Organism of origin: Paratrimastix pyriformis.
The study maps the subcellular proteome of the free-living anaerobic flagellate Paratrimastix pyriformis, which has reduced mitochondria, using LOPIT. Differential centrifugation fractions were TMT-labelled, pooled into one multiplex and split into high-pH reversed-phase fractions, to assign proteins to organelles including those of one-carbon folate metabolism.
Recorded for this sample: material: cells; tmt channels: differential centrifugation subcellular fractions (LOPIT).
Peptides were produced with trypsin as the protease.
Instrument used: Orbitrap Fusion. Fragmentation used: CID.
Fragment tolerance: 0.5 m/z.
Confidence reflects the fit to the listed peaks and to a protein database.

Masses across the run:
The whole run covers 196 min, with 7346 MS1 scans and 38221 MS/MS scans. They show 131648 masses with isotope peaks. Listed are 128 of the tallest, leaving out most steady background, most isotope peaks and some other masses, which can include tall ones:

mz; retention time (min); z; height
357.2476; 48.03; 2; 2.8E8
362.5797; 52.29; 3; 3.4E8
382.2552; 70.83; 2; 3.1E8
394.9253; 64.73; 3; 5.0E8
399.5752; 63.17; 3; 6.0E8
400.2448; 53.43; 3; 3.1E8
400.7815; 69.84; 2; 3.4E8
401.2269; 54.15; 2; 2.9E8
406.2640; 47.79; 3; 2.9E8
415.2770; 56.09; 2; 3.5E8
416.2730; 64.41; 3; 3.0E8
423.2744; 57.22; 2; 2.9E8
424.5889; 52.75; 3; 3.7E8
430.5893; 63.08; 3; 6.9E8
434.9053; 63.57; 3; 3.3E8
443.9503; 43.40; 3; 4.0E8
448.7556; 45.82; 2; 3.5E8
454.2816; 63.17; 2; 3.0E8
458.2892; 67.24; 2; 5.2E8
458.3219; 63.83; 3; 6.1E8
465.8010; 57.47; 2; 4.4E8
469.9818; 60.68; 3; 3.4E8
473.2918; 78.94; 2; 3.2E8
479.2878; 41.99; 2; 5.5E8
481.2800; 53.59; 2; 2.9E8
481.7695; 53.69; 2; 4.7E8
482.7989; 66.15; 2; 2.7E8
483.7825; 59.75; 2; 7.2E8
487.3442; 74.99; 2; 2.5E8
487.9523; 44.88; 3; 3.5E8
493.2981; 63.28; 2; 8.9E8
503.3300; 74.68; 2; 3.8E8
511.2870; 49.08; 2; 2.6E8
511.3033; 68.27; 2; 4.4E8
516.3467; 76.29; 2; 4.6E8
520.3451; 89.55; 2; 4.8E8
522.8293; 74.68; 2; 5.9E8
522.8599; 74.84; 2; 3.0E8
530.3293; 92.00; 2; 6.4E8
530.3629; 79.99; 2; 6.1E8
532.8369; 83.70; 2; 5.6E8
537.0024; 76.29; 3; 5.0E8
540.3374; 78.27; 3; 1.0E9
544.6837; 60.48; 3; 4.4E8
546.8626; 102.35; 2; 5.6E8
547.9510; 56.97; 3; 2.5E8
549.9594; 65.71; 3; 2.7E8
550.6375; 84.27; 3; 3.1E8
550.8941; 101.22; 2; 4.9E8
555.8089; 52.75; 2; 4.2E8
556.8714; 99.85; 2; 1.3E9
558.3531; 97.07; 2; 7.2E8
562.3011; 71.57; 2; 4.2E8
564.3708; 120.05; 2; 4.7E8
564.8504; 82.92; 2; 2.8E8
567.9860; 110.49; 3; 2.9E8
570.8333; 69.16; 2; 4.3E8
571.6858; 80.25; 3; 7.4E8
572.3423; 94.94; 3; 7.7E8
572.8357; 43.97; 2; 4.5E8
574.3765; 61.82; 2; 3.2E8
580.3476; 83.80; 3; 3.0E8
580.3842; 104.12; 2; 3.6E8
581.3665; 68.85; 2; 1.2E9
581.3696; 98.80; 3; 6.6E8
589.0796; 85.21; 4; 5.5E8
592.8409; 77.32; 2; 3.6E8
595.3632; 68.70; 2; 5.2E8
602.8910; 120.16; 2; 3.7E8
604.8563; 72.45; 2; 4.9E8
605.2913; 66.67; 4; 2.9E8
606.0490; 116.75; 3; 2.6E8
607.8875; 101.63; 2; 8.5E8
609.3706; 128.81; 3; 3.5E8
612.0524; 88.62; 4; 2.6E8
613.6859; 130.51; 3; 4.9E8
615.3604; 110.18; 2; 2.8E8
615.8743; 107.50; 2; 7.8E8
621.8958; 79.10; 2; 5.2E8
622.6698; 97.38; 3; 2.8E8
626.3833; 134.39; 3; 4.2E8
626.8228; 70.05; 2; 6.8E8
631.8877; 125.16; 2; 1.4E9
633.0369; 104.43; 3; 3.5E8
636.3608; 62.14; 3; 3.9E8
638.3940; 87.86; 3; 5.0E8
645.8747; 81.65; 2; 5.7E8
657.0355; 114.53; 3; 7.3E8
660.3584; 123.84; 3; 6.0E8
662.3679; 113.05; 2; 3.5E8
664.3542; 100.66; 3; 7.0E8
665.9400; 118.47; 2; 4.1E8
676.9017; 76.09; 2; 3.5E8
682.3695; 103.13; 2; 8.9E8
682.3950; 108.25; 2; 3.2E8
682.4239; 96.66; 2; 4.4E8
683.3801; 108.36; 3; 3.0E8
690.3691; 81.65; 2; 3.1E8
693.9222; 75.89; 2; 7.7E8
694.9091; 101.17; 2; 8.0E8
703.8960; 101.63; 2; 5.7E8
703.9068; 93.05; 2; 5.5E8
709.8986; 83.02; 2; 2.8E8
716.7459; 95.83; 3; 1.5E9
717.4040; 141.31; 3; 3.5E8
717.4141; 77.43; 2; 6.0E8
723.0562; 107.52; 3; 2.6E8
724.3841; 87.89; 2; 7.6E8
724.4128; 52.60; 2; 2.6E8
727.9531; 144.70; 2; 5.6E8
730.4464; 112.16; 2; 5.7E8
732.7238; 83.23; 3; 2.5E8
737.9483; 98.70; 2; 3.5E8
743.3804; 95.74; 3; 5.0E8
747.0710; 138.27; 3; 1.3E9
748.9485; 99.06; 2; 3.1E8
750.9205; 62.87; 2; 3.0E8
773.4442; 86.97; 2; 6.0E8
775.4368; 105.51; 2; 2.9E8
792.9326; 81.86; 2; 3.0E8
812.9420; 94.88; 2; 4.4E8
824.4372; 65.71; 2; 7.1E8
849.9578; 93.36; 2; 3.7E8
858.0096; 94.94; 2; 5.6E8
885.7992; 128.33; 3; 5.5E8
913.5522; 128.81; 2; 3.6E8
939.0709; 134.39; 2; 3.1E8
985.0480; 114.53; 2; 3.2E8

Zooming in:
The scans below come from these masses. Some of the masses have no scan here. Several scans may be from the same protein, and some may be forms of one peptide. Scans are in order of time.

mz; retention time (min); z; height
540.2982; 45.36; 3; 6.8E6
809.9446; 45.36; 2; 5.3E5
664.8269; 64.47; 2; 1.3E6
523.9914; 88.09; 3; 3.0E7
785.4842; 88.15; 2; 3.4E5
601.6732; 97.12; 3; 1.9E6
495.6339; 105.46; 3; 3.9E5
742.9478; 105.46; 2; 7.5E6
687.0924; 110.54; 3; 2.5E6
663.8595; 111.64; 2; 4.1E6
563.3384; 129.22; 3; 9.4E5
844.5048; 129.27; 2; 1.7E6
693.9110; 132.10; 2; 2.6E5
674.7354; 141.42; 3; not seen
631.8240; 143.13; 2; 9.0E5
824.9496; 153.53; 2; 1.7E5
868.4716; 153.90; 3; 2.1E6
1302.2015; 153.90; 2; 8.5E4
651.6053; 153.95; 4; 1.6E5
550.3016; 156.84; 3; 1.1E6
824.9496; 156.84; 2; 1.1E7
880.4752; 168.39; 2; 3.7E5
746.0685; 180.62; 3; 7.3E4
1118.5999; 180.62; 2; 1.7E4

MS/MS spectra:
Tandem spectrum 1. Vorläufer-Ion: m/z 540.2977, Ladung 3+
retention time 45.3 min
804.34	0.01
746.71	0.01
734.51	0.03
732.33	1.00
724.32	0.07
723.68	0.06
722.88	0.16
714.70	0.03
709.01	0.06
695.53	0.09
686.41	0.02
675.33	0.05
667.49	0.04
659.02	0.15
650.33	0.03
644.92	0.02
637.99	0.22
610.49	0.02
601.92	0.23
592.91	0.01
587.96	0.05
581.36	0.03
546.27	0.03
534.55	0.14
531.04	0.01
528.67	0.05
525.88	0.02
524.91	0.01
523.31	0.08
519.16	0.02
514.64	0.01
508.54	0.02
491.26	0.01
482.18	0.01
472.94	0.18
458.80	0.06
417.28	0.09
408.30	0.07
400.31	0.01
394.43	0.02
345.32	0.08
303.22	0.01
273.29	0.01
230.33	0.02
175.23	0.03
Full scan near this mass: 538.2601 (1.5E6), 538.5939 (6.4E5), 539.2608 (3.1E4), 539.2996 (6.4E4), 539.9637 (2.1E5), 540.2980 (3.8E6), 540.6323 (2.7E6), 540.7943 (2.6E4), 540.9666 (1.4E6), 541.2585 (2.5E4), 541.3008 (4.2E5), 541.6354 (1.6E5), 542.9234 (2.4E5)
Fragment assignments: 175.23 [y(1)] | 345.32 [b(1)] | 408.30 [b(3)++] | 417.28 [y(3)] | 472.94 [b(4)++] | 534.55 [precursor-H2O+++] | 546.27 [y(4)] | 581.36 [y(7)++] | 601.92 [b(6)++] | 637.99 [y(8)++] | 659.02 [b(7)++] | 675.33 [y(5)] | 722.88 [b(8)++]
Possible identities:
  [+229.1629]-DLK[+229.1629]EEENQR | 0.99
From: Serine/arginine repetitive matrix protein 2 (PAPYR_6153, A0ABQ8UJS0)

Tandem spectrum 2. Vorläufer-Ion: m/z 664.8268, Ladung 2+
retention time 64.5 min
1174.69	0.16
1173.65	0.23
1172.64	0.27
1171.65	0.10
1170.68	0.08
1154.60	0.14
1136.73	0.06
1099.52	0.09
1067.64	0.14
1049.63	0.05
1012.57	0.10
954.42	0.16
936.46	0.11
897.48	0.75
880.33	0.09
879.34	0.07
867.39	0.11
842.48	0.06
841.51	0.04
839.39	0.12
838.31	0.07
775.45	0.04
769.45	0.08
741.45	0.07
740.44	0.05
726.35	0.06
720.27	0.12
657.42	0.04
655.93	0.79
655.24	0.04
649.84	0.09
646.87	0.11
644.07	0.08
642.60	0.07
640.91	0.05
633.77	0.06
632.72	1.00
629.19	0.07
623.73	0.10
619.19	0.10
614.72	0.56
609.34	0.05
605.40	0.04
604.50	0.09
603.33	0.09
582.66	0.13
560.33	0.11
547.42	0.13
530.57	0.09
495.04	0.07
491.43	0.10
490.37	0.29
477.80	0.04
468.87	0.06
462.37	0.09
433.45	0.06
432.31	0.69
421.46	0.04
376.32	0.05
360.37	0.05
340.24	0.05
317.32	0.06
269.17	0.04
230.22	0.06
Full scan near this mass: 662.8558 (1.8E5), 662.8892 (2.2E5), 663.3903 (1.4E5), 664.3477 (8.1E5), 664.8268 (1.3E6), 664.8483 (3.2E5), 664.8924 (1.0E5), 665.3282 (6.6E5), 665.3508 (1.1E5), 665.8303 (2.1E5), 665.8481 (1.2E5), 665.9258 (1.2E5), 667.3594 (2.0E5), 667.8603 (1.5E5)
Fragment assignments: 317.32 [b(1)] | 432.31 [b(2)] | 433.45 [b(2) M+1] | 462.37 [y(4)] | 560.33 [b(3)] | 609.34 [y(5)] | 655.93 [precursor-H2O++] | 720.27 [b(4)] | 769.45 [y(6)] | 839.39 [a(5)] | 867.39 [b(5)] | 897.48 [y(7)] | 936.46 [b(6)-H2O] | 954.42 [b(6)] | 1012.57 [y(8)] | 1049.63 [b(7)-H2O] | 1067.64 [b(7)] | 1154.60 [b(8)]
Possible identities:
  [+229.1629]-SDQC[+57.0215]FSISR | 0.99
From: Exportin-1/Importin-beta-like domain-containing protein (PAPYR_7513, A0ABQ8UFC4)

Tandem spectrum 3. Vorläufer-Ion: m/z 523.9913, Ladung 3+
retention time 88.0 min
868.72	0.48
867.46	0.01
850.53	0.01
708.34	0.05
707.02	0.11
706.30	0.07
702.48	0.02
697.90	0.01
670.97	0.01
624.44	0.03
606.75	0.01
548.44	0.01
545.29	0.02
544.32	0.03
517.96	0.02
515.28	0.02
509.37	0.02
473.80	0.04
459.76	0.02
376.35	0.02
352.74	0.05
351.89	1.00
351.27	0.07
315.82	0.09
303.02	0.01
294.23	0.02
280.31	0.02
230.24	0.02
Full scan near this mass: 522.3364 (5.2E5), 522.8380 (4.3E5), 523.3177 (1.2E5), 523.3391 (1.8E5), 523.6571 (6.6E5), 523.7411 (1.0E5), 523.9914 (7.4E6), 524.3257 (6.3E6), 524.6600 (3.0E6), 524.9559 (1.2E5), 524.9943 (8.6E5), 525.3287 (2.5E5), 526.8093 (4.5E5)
Fragment assignments: 294.23 [b(1)++] | 351.89 [b(2)++] | 473.80 [b(4)++] | 624.44 [y(3)] | 868.72 [y(5)]
Possible identities:
  [+229.1629]-K[+229.1629]DPFTFK[+229.1629] | 0.95
From: peptidylprolyl isomerase (PAPYR_3226, A0ABQ8UN35)

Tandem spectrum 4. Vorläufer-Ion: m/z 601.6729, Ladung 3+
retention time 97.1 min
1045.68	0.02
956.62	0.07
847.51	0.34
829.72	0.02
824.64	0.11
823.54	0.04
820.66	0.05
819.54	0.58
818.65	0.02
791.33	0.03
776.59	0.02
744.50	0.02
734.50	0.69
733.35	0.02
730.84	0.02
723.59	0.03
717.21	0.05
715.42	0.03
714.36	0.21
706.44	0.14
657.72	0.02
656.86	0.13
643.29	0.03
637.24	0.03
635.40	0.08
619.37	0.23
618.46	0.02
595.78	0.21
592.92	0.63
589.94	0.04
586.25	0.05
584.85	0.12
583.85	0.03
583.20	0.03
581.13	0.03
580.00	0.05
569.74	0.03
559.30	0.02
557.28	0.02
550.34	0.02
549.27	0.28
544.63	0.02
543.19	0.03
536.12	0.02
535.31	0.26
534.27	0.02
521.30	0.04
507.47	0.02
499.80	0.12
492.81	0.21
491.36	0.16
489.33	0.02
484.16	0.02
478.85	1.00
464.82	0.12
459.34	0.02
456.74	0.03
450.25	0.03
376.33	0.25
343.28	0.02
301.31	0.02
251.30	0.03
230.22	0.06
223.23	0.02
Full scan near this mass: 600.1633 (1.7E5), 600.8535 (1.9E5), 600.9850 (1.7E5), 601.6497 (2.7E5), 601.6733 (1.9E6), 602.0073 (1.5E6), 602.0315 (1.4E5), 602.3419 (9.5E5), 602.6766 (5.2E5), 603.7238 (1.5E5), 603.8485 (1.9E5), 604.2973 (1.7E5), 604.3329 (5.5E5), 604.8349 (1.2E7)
Fragment assignments: 343.28 [b(1)] | 376.33 [y(1)] | 478.85 [b(6)++] | 491.36 [y(2)] | 492.81 [y(6)++] | 535.31 [b(7)++] | 549.27 [y(7)++] | 584.85 [y(8)++] | 592.92 [b(8)++] | 595.78 [precursor-H2O+++] | 619.37 [y(3)] | 635.40 [b(3)] | 656.86 [b(9)++] | 706.44 [b(4)] | 714.36 [b(10)++] | 730.84 [y(10)++] | 734.50 [y(4)] | 819.54 [b(5)] | 820.66 [b(5) M+1] | 847.51 [y(5)] | 956.62 [b(6)]
Possible identities:
  [+229.1629]-LYEALHIDQDK[+229.1629] | 0.99
From: Serine/arginine repetitive matrix protein 2 (PAPYR_6153, A0ABQ8UJS0)

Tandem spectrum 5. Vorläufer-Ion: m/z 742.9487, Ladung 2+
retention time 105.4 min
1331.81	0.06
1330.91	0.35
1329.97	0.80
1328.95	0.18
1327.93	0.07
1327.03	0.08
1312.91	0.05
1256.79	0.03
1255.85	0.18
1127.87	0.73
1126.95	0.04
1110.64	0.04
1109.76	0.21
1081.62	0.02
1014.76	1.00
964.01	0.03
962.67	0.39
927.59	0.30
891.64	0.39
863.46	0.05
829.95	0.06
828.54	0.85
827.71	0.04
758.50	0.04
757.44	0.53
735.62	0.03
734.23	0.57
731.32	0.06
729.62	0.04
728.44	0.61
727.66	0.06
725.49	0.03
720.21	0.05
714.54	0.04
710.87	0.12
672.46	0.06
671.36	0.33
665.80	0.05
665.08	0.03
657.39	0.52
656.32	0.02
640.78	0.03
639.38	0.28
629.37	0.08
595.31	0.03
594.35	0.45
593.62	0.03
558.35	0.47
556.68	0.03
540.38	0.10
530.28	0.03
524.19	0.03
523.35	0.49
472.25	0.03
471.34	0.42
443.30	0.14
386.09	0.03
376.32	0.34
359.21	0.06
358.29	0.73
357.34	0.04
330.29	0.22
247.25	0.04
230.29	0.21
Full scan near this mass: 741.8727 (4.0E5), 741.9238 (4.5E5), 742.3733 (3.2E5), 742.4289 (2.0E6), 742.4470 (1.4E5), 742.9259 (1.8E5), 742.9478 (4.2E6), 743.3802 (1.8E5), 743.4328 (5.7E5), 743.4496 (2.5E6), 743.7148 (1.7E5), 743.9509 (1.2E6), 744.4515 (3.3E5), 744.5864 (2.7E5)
Fragment assignments: 330.29 [a(1)] | 358.29 [b(1)] | 376.32 [y(1)] | 443.30 [a(2)] | 471.34 [b(2)] | 472.25 [b(2) M+1] | 523.35 [y(2)] | 524.19 [y(2) M+1] | 540.38 [b(3)-H2O] | 558.35 [b(3)] | 594.35 [y(3)] | 595.31 [y(3) M+1] | 639.38 [b(4)-H2O] | 657.39 [b(4)] | 728.44 [b(5)] | 729.62 [b(5) M+1] | 734.23 [precursor-H2O++] | 757.44 [y(4)] | 758.50 [y(4) M+1] | 828.54 [y(5)] | 891.64 [b(6)] | 927.59 [y(6)] | 962.67 [b(7)] | 1014.76 [y(7)] | 1081.62 [a(8)] | 1109.76 [b(8) or y(8)-H2O] | 1127.87 [y(8)]
Possible identities:
  [+229.1629]-QISVAYAFK[+229.1629] | 0.99
From: Splicing factor 3B subunit 4 (PAPYR_4059, A0ABQ8UNE3)

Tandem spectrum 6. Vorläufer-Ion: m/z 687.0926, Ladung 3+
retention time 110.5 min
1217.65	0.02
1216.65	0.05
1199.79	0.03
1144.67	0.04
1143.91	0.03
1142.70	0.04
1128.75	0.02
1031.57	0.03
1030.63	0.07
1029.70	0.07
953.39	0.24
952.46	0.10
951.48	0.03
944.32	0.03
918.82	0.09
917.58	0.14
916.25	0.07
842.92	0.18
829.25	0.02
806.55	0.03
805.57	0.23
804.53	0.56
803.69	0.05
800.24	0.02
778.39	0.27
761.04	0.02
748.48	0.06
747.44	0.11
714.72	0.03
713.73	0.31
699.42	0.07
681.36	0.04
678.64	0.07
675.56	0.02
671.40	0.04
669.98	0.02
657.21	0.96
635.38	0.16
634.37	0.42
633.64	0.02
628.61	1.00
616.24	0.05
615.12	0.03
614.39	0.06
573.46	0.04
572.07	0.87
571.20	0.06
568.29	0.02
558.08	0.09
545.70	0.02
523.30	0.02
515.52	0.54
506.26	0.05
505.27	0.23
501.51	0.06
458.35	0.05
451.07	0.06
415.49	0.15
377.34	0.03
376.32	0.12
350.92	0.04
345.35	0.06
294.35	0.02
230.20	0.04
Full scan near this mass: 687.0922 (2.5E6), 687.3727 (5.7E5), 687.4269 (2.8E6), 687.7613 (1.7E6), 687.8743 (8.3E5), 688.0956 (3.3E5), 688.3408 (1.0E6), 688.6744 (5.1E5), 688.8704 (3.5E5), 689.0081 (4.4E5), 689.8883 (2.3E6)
Fragment assignments: 294.35 [b(1)++] | 350.92 [b(2)++] | 376.32 [y(1)] | 377.34 [y(1) M+1] | 415.49 [b(3)++] | 505.27 [y(2)] | 506.26 [y(2) M+1] | 515.52 [b(5)++] | 572.07 [b(6)++] | 628.61 [b(7)++] | 634.37 [y(3)] | 635.38 [y(3) M+1] | 657.21 [b(8)++] | 713.73 [b(9)++] | 747.44 [y(4)] | 748.48 [y(4) M+1] | 778.39 [b(10)++] | 804.53 [y(5)] | 805.57 [y(5) M+1] | 842.92 [b(11)++] | 917.58 [y(6)] | 1029.70 [b(5)] | 1142.70 [b(6)]
Possible identities:
  [+229.1629]-K[+229.1629]IEAELLGIEEK[+229.1629] | 0.99
From: Serine/arginine repetitive matrix protein 2 (PAPYR_6153, A0ABQ8UJS0)

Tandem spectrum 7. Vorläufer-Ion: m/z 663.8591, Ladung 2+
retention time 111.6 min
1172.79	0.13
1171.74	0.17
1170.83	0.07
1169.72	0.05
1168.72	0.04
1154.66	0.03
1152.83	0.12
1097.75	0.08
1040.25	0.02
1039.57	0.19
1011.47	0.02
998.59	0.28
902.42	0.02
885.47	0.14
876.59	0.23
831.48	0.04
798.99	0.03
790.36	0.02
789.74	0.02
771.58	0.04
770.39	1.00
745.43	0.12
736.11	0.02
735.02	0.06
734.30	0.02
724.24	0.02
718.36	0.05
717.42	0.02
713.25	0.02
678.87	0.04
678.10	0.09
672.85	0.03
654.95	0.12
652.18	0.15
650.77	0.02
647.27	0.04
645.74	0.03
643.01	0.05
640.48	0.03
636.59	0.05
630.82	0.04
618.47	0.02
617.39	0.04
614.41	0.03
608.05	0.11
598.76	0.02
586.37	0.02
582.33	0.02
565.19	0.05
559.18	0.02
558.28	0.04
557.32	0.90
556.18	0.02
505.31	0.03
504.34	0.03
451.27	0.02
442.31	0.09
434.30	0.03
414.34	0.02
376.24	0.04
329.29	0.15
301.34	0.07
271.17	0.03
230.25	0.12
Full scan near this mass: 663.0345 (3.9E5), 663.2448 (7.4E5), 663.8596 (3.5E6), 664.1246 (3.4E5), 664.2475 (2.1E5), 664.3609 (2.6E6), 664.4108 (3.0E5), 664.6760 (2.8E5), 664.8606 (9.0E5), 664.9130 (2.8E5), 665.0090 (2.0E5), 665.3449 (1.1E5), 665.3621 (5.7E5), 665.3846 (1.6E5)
Fragment assignments: 271.17 [y(2)-NH3] | 301.34 [a(1)] | 329.29 [b(1)] | 414.34 [a(2)] | 442.31 [b(2)] | 451.27 [y(3)] | 557.32 [b(3)] | 558.28 [b(3) M+1] | 582.33 [y(4)] | 614.41 [b(4)] | 654.95 [precursor-H2O++] | 745.43 [b(5)] | 770.39 [y(6)] | 771.58 [y(6) M+1] | 876.59 [b(6)] | 885.47 [y(7)] | 998.59 [y(8)] | 1039.57 [b(7)] | 1152.83 [b(8)]
Possible identities:
  [+229.1629]-VIDGMMYIR | 0.99
From: Peptidyl-prolyl cis-trans isomerase (PAPYR_9188, A0ABQ8UCK2)

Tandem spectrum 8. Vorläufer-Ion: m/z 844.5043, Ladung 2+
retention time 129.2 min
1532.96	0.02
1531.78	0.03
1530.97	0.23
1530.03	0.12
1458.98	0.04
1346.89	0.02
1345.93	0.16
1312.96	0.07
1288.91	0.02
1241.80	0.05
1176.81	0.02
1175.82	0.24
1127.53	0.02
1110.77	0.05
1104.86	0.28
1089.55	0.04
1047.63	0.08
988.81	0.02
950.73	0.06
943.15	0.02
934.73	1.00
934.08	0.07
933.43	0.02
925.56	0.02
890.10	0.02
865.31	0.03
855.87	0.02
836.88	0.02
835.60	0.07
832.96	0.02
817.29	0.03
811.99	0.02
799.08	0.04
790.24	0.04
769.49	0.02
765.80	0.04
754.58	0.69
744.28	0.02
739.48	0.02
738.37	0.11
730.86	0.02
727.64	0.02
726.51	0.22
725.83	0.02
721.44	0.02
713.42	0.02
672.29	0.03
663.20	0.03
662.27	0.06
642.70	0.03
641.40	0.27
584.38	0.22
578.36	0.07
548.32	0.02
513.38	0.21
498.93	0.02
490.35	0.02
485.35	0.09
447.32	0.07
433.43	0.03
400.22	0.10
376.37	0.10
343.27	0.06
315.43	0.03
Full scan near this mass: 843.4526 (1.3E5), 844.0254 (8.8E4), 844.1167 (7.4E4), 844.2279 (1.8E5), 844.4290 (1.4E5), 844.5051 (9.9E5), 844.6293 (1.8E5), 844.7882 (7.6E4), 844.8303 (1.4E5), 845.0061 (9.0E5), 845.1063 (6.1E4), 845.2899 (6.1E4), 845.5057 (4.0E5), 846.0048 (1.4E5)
Fragment assignments: 315.43 [a(1)] | 343.27 [b(1)] | 376.37 [y(1)] | 400.22 [b(2)] | 447.32 [y(2)] | 485.35 [a(3)] | 513.38 [b(3)] | 578.36 [y(3)] | 584.38 [b(4)] | 641.40 [b(5)] | 726.51 [a(6)] | 738.37 [y(4)] | 739.48 [y(4) M+1] | 754.58 [b(6)] | 835.60 [precursor-H2O++] | 934.73 [y(6)] | 950.73 [b(8)] | 1047.63 [y(7)] | 1104.86 [y(8)] | 1110.77 [b(9)] | 1175.82 [y(9)] | 1176.81 [y(9) M+1] | 1241.80 [b(10)] | 1288.91 [y(10)] | 1312.96 [b(11)] | 1345.93 [y(11)] | 1346.89 [y(11) M+1]
Possible identities:
  [+229.1629]-LGLAGLPVC[+57.0215]MAK[+229.1629] | 0.99
From: formate--tetrahydrofolate ligase (PAPYR_5119, A0ABQ8ULD5)

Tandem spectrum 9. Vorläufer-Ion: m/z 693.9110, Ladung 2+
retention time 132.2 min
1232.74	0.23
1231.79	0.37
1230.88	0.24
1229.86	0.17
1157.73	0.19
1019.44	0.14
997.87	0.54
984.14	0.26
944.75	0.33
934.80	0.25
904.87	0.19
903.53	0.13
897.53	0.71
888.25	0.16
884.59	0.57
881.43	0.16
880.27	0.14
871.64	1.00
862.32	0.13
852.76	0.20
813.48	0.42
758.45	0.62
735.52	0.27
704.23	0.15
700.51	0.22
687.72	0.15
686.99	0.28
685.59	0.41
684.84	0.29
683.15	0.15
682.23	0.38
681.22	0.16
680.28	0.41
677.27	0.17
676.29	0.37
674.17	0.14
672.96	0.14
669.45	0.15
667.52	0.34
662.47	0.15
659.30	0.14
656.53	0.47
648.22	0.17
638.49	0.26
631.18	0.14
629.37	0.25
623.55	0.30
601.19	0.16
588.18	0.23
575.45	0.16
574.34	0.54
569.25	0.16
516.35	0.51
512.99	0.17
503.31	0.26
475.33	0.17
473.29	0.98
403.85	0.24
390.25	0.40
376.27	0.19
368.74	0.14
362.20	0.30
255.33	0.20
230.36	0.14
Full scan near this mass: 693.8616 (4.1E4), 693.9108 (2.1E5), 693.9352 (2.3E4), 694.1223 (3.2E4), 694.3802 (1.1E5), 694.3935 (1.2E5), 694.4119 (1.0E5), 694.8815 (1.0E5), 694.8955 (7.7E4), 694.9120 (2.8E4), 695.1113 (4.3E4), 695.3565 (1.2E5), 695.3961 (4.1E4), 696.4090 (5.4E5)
Fragment assignments: 362.20 [a(1)] | 390.25 [b(1)] | 475.33 [a(2)] | 503.31 [b(2)] | 516.35 [y(4)] | 574.34 [b(3)] | 575.45 [b(3) M+1] | 629.37 [y(5)] | 669.45 [b(4)-H2O] | 684.84 [precursor-H2O++] | 700.51 [y(6)] | 758.45 [b(5)] | 813.48 [y(7)] | 871.64 [b(6)] | 884.59 [y(8)]
Possible identities:
  [+229.1629]-C[+57.0215]LAIALPFPR | 0.99
From: Exportin-1/Importin-beta-like domain-containing protein (PAPYR_7513, A0ABQ8UFC4)

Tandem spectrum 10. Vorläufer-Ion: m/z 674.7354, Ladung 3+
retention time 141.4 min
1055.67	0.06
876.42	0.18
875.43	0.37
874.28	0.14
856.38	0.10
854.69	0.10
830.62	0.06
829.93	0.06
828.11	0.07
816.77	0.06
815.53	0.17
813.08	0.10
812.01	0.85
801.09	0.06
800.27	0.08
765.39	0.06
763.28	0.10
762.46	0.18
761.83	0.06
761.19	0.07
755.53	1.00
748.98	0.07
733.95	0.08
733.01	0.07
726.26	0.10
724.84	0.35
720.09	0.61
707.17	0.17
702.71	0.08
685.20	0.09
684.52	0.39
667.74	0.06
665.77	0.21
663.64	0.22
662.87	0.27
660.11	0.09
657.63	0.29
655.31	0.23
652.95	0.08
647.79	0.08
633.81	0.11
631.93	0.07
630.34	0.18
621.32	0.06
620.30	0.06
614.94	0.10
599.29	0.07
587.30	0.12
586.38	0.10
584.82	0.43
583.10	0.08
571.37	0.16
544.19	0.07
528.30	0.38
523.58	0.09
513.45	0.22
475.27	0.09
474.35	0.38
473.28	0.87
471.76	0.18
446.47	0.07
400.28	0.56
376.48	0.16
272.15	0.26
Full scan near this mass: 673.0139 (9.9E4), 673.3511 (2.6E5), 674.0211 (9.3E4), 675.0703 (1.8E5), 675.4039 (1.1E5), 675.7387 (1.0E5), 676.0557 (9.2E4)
Fragment assignments: 272.15 [y(2)] | 400.28 [y(3)] | 473.28 [a(3)] | 513.45 [y(4)] | 528.30 [b(8)++] | 584.82 [b(9)++] | 630.34 [b(4)] | 655.31 [y(6)] | 684.52 [b(11)++] | 720.09 [b(12)++] | 726.26 [y(7)] | 755.53 [b(13)++] | 812.01 [b(14)++] | 1055.67 [b(8)]
Possible identities:
  [+229.1629]-LSAEQLALLQAAALQPR | 0.99
From: Swi snf complex protein (PAPYR_7763, A0ABQ8UCD1)

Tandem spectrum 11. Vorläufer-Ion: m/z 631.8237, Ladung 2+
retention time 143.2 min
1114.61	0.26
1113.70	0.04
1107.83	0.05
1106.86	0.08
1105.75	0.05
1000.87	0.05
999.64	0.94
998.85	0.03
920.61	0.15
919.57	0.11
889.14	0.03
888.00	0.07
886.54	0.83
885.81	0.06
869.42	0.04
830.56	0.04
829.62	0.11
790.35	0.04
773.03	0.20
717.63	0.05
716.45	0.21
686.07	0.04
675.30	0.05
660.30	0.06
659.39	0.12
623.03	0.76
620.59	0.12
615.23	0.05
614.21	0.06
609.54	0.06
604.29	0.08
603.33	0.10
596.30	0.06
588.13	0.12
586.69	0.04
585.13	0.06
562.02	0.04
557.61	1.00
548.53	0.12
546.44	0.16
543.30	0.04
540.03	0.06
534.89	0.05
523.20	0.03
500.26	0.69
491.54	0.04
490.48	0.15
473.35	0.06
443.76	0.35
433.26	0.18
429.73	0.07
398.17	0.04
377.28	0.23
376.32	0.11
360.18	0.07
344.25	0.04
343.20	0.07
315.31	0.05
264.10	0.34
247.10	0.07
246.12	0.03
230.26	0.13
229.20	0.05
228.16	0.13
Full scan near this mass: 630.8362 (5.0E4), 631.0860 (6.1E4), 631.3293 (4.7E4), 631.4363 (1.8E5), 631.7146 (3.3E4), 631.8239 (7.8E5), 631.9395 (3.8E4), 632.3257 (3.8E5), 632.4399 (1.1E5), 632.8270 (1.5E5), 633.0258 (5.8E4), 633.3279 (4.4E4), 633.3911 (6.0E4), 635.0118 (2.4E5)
Fragment assignments: 246.12 [y(2)-H2O] | 247.10 [y(2)-NH3] | 264.10 [y(2)] | 360.18 [y(3)-NH3] | 377.28 [y(3)] | 490.48 [y(4)] | 491.54 [y(4) M+1] | 623.03 [precursor-H2O++] | 716.45 [b(4)] | 717.63 [b(4) M+1] | 790.35 [y(7)] | 869.42 [b(6)-NH3] | 886.54 [b(6)] | 999.64 [b(7)] | 1113.70 [b(8)]
Possible identities:
  [+229.1629]-GWDQGLLNM | 0.99
From: peptidylprolyl isomerase (PAPYR_3226, A0ABQ8UN35)

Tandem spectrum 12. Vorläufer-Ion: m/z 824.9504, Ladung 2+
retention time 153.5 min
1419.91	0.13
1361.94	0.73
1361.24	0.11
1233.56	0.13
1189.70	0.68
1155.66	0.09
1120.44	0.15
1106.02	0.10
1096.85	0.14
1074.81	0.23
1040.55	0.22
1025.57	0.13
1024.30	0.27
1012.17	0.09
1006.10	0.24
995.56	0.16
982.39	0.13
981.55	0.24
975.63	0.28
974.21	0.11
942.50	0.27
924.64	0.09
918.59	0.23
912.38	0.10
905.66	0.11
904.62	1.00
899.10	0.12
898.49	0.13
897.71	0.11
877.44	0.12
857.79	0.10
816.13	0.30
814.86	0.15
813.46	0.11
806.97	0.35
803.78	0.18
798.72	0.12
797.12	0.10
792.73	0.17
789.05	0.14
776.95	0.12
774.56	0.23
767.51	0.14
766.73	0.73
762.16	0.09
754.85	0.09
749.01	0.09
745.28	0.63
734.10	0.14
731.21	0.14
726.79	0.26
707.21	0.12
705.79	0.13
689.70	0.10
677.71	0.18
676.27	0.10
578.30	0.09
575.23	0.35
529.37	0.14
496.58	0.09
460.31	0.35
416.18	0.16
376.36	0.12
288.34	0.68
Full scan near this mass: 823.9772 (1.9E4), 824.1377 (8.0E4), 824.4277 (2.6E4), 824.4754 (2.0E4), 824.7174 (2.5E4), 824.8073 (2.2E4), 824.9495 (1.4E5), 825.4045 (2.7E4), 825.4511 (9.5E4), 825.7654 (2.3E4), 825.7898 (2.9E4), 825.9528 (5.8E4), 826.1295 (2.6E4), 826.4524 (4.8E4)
Fragment assignments: 288.34 [y(2)] | 416.18 [b(1)] | 460.31 [y(4)] | 529.37 [b(2)] | 575.23 [y(5)] | 676.27 [b(3)] | 745.28 [y(7)] | 816.13 [precursor-H2O++] | 904.62 [b(5)] | 905.66 [b(5) M+1] | 975.63 [b(6)] | 1074.81 [b(7)] | 1120.44 [y(10)] | 1189.70 [b(8)] | 1233.56 [y(11)] | 1361.94 [b(10)]
Possible identities:
  [+229.1629]-WIFLDAVDGDLR | 0.99
From: GDP-L-fucose synthase (PAPYR_10347, A0ABQ8U7X3)

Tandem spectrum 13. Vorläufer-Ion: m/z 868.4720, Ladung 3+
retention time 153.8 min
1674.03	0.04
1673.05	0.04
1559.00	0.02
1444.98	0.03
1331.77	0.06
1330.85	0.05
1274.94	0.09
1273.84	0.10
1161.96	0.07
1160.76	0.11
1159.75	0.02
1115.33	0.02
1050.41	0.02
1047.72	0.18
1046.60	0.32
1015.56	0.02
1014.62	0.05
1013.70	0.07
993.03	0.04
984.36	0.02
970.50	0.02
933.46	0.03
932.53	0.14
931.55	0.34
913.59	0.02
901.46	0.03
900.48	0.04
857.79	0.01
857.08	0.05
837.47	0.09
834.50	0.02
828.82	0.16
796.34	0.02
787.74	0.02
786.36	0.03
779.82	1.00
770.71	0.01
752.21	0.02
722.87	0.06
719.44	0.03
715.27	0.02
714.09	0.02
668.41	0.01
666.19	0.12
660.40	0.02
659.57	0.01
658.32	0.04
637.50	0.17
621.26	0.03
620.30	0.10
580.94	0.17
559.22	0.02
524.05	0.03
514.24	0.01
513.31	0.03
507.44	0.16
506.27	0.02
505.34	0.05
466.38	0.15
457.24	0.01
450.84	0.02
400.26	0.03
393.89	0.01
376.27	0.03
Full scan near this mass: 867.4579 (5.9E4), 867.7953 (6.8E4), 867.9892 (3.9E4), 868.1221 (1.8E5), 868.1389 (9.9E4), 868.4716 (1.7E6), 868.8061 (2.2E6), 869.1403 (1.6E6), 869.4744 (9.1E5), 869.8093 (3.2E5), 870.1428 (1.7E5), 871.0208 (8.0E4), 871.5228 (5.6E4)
Fragment assignments: 376.27 [y(1)] | 466.38 [y(6)++] | 505.34 [y(2)] | 506.27 [y(2) M+1] | 507.44 [b(8)++] | 524.05 [y(7)++] | 620.30 [y(3)] | 621.26 [y(3) M+1] | 637.50 [b(10)++ or y(9)++] | 666.19 [b(11)++ or y(10)++] | 719.44 [y(4)] | 779.82 [b(13)++] | 834.50 [y(5)] | 931.55 [y(6)] | 932.53 [y(6) M+1] | 1013.70 [b(8)] | 1014.62 [b(8) M+1] | 1046.60 [y(7)] | 1047.72 [y(7) M+1] | 1159.75 [y(8)] | 1160.76 [b(9)] | 1161.96 [b(9) M+1] | 1273.84 [b(10)] | 1274.94 [b(10) M+1] | 1444.98 [b(12)] | 1673.05 [b(14)] | 1674.03 [b(14) M+1]
Possible identities:
  [+229.1629]-TLDVGANLFIGNLDPDVDEK[+229.1629] | 0.99
From: Splicing factor 3B subunit 4 (PAPYR_4059, A0ABQ8UNE3)

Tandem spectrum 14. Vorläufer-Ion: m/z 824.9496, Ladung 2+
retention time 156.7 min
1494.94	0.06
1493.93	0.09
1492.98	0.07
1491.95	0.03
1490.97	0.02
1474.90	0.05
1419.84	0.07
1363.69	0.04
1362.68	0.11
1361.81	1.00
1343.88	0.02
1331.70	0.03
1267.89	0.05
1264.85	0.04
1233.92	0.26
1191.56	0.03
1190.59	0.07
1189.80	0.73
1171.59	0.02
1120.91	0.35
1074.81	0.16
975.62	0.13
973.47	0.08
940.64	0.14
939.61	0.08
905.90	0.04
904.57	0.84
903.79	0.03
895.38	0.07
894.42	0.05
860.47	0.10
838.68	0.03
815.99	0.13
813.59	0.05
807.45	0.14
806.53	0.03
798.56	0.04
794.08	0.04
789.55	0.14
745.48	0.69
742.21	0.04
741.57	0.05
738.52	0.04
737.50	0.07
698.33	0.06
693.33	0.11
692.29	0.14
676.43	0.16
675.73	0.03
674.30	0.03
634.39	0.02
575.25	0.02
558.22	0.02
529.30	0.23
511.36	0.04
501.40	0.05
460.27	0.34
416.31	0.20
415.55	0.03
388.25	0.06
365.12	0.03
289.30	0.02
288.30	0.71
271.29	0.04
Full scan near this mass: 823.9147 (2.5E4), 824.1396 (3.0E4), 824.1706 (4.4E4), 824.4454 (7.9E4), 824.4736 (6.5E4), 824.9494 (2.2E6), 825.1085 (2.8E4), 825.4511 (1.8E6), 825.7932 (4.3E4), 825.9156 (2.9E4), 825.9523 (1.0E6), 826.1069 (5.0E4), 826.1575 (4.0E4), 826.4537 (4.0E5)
The same precursor as scan 12, but 3 min later. The peaks in common include scan 12's b(6), b(7), b(8), b(10), y(2), y(4), y(5) and y(7).
Fragment assignments: 271.29 [y(2)-NH3] | 288.30 [y(2)] | 388.25 [a(1)] | 416.31 [b(1)] | 460.27 [y(4)] | 501.40 [a(2)] | 511.36 [b(2)-H2O] | 529.30 [b(2)] | 558.22 [y(5)-NH3] | 575.25 [y(5)] | 674.30 [y(6)] | 676.43 [b(3)] | 745.48 [y(7)] | 789.55 [b(4)] | 815.99 [precursor-H2O++] | 860.47 [y(8)] | 904.57 [b(5)] | 973.47 [y(9)] | 975.62 [b(6)] | 1074.81 [b(7)] | 1171.59 [b(8)-H2O] | 1189.80 [b(8)] | 1343.88 [b(10)-H2O] | 1361.81 [b(10)] | 1362.68 [b(10) M+1] | 1474.90 [b(11)]
Possible identities:
  [+229.1629]-WIFLDAVDGDLR | 0.99
From: GDP-L-fucose synthase (PAPYR_10347, A0ABQ8U7X3)

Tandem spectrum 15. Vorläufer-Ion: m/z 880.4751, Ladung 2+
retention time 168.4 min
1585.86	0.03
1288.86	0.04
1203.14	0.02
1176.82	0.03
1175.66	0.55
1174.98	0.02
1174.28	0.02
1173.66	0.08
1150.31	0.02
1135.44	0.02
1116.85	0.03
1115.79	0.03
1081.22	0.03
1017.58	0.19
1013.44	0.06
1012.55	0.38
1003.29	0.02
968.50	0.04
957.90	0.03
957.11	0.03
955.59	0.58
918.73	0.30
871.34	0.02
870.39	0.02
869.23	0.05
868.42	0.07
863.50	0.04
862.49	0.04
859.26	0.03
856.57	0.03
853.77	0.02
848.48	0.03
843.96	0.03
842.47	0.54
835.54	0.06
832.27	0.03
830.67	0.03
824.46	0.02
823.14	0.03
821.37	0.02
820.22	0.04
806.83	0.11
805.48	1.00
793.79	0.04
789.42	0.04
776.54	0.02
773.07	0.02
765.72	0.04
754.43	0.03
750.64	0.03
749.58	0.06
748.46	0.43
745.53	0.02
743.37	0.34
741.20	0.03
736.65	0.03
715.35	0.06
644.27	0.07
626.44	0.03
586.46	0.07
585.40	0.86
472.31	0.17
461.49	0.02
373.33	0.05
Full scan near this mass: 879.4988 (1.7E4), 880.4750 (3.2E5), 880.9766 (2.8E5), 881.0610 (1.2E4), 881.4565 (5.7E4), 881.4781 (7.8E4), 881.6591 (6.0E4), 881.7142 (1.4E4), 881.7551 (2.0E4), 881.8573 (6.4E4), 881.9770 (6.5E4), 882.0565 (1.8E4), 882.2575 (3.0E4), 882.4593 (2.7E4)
Fragment assignments: 373.33 [b(3)] | 472.31 [b(4)] | 585.40 [y(5)] | 586.46 [y(5) M+1] | 626.44 [b(6)-H2O] | 644.27 [b(6)] | 715.35 [a(7)] | 743.37 [b(7)] | 748.46 [y(6)] | 749.58 [y(6) M+1] | 805.48 [y(7)] | 824.46 [b(8)-H2O] | 842.47 [b(8)] | 918.73 [y(8)] | 955.59 [b(9)] | 1012.55 [b(10)] | 1013.44 [b(10) M+1] | 1017.58 [y(9)] | 1116.85 [y(10)] | 1173.66 [y(11)] | 1175.66 [b(11)] | 1176.82 [b(11) M+1] | 1288.86 [y(12)] | 1585.86 [b(15)]
Possible identities:
  [+42.0106]-MQAVDGVVLGYPSLIR | 0.99
From: Tetratricopeptide repeat protein (PAPYR_102, A0ABQ8UWD2)

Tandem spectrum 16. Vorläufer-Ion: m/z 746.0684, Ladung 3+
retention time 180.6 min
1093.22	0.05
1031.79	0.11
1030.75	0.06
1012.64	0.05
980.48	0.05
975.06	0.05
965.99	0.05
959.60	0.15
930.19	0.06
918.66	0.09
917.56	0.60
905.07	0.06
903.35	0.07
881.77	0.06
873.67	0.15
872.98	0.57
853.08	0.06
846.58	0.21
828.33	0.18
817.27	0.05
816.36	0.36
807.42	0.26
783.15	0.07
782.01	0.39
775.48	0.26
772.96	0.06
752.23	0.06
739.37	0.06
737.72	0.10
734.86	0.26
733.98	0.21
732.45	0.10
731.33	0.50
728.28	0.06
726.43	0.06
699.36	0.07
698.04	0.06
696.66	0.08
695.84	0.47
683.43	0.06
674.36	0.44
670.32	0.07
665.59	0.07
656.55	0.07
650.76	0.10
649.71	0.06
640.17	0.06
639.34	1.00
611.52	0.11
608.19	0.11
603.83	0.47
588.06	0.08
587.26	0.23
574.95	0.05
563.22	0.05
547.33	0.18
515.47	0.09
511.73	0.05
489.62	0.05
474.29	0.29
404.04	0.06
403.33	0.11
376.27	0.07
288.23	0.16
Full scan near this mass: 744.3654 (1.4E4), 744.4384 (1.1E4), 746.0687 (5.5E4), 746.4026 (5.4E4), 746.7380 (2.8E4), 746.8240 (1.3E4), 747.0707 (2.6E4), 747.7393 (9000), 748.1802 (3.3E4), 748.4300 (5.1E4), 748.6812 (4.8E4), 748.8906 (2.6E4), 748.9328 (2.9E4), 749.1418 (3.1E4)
Fragment assignments: 288.23 [y(2)] | 403.33 [y(3)] | 474.29 [y(4)] | 547.33 [b(8)++] | 587.26 [y(5)] | 603.83 [b(9)++] | 639.34 [b(10)++] | 674.36 [y(6)] | 695.84 [b(11)++] | 731.33 [b(12)++] | 772.96 [b(13)-H2O++] | 775.48 [y(7)] | 782.01 [b(13)++] | 816.36 [b(14)-H2O++] | 846.58 [y(8)] | 872.98 [b(15)-H2O++] | 917.56 [b(16)++] | 959.60 [y(9)] | 965.99 [b(17)-H2O++] | 975.06 [b(17)++] | 980.48 [b(7)] | 1012.64 [y(10)-H2O] | 1030.75 [y(10)] | 1031.79 [b(18)++]
Possible identities:
  [+229.1629]-TASEC[+57.0215]MAILALATSLADLR | 0.99
From: formate--tetrahydrofolate ligase (PAPYR_5119, A0ABQ8ULD5)

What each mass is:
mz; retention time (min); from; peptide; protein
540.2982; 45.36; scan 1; [+229.1629]-DLK[+229.1629]EEENQR; Serine/arginine repetitive matrix protein 2 (A0ABQ8UJS0)
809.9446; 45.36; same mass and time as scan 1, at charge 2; [+229.1629]-DLK[+229.1629]EEENQR; Serine/arginine repetitive matrix protein 2 (A0ABQ8UJS0)
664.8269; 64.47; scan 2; [+229.1629]-SDQC[+57.0215]FSISR; Exportin-1/Importin-beta-like domain-containing protein (A0ABQ8UFC4)
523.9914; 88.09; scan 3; [+229.1629]-K[+229.1629]DPFTFK[+229.1629]; peptidylprolyl isomerase (A0ABQ8UN35)
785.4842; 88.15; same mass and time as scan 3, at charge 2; [+229.1629]-K[+229.1629]DPFTFK[+229.1629]; peptidylprolyl isomerase (A0ABQ8UN35)
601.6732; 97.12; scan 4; [+229.1629]-LYEALHIDQDK[+229.1629]; Serine/arginine repetitive matrix protein 2 (A0ABQ8UJS0)
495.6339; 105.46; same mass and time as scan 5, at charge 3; [+229.1629]-QISVAYAFK[+229.1629]; Splicing factor 3B subunit 4 (A0ABQ8UNE3)
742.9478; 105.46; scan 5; [+229.1629]-QISVAYAFK[+229.1629]; Splicing factor 3B subunit 4 (A0ABQ8UNE3)
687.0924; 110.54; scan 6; [+229.1629]-K[+229.1629]IEAELLGIEEK[+229.1629]; Serine/arginine repetitive matrix protein 2 (A0ABQ8UJS0)
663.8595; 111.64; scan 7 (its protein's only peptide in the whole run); [+229.1629]-VIDGMMYIR; Peptidyl-prolyl cis-trans isomerase (A0ABQ8UCK2) (rests on one peptide)
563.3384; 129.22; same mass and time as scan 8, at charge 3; [+229.1629]-LGLAGLPVC[+57.0215]MAK[+229.1629]; formate--tetrahydrofolate ligase (A0ABQ8ULD5)
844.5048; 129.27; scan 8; [+229.1629]-LGLAGLPVC[+57.0215]MAK[+229.1629]; formate--tetrahydrofolate ligase (A0ABQ8ULD5)
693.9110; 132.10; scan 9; [+229.1629]-C[+57.0215]LAIALPFPR; Exportin-1/Importin-beta-like domain-containing protein (A0ABQ8UFC4)
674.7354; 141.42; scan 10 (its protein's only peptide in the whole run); [+229.1629]-LSAEQLALLQAAALQPR; Swi snf complex protein (A0ABQ8UCD1) (rests on one peptide)
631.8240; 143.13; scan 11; [+229.1629]-GWDQGLLNM; peptidylprolyl isomerase (A0ABQ8UN35)
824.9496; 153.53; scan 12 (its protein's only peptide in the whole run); [+229.1629]-WIFLDAVDGDLR; GDP-L-fucose synthase (A0ABQ8U7X3) (rests on one peptide)
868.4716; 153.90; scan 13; [+229.1629]-TLDVGANLFIGNLDPDVDEK[+229.1629]; Splicing factor 3B subunit 4 (A0ABQ8UNE3)
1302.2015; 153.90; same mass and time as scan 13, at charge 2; [+229.1629]-TLDVGANLFIGNLDPDVDEK[+229.1629]; Splicing factor 3B subunit 4 (A0ABQ8UNE3)
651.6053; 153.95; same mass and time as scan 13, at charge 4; [+229.1629]-TLDVGANLFIGNLDPDVDEK[+229.1629]; Splicing factor 3B subunit 4 (A0ABQ8UNE3)
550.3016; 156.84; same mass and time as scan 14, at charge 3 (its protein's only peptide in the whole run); [+229.1629]-WIFLDAVDGDLR; GDP-L-fucose synthase (A0ABQ8U7X3) (rests on one peptide)
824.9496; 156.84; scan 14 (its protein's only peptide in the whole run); [+229.1629]-WIFLDAVDGDLR; GDP-L-fucose synthase (A0ABQ8U7X3) (rests on one peptide)
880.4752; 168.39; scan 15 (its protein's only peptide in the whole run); [+42.0106]-MQAVDGVVLGYPSLIR; Tetratricopeptide repeat protein (A0ABQ8UWD2) (rests on one peptide)
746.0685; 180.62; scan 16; [+229.1629]-TASEC[+57.0215]MAILALATSLADLR; formate--tetrahydrofolate ligase (A0ABQ8ULD5)
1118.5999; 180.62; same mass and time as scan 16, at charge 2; [+229.1629]-TASEC[+57.0215]MAILALATSLADLR; formate--tetrahydrofolate ligase (A0ABQ8ULD5)

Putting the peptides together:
- Scans 1, 4 and 6: 3 peptides of Serine/arginine repetitive matrix protein 2 (PAPYR_6153, A0ABQ8UJS0). These scans cover residues 64-75 and 116-135 of its 335 residues.
- Scans 2 and 9: 2 peptides of Exportin-1/Importin-beta-like domain-containing protein (PAPYR_7513, A0ABQ8UFC4). These scans cover residues 37-45 and 884-893 of its 1301 residues.
- Scans 3 and 11: 2 peptides of peptidylprolyl isomerase (PAPYR_3226, A0ABQ8UN35). These scans cover residues 78-84 and 93-101 of its 148 residues.
- Scans 5 and 13: 2 peptides of Splicing factor 3B subunit 4 (PAPYR_4059, A0ABQ8UNE3). These scans cover residues 93-112 and 169-177 of its 307 residues.
- Scans 8 and 16: 2 peptides of formate--tetrahydrofolate ligase (PAPYR_5119, A0ABQ8ULD5). These scans cover residues 262-280 and 604-615 of its 684 residues.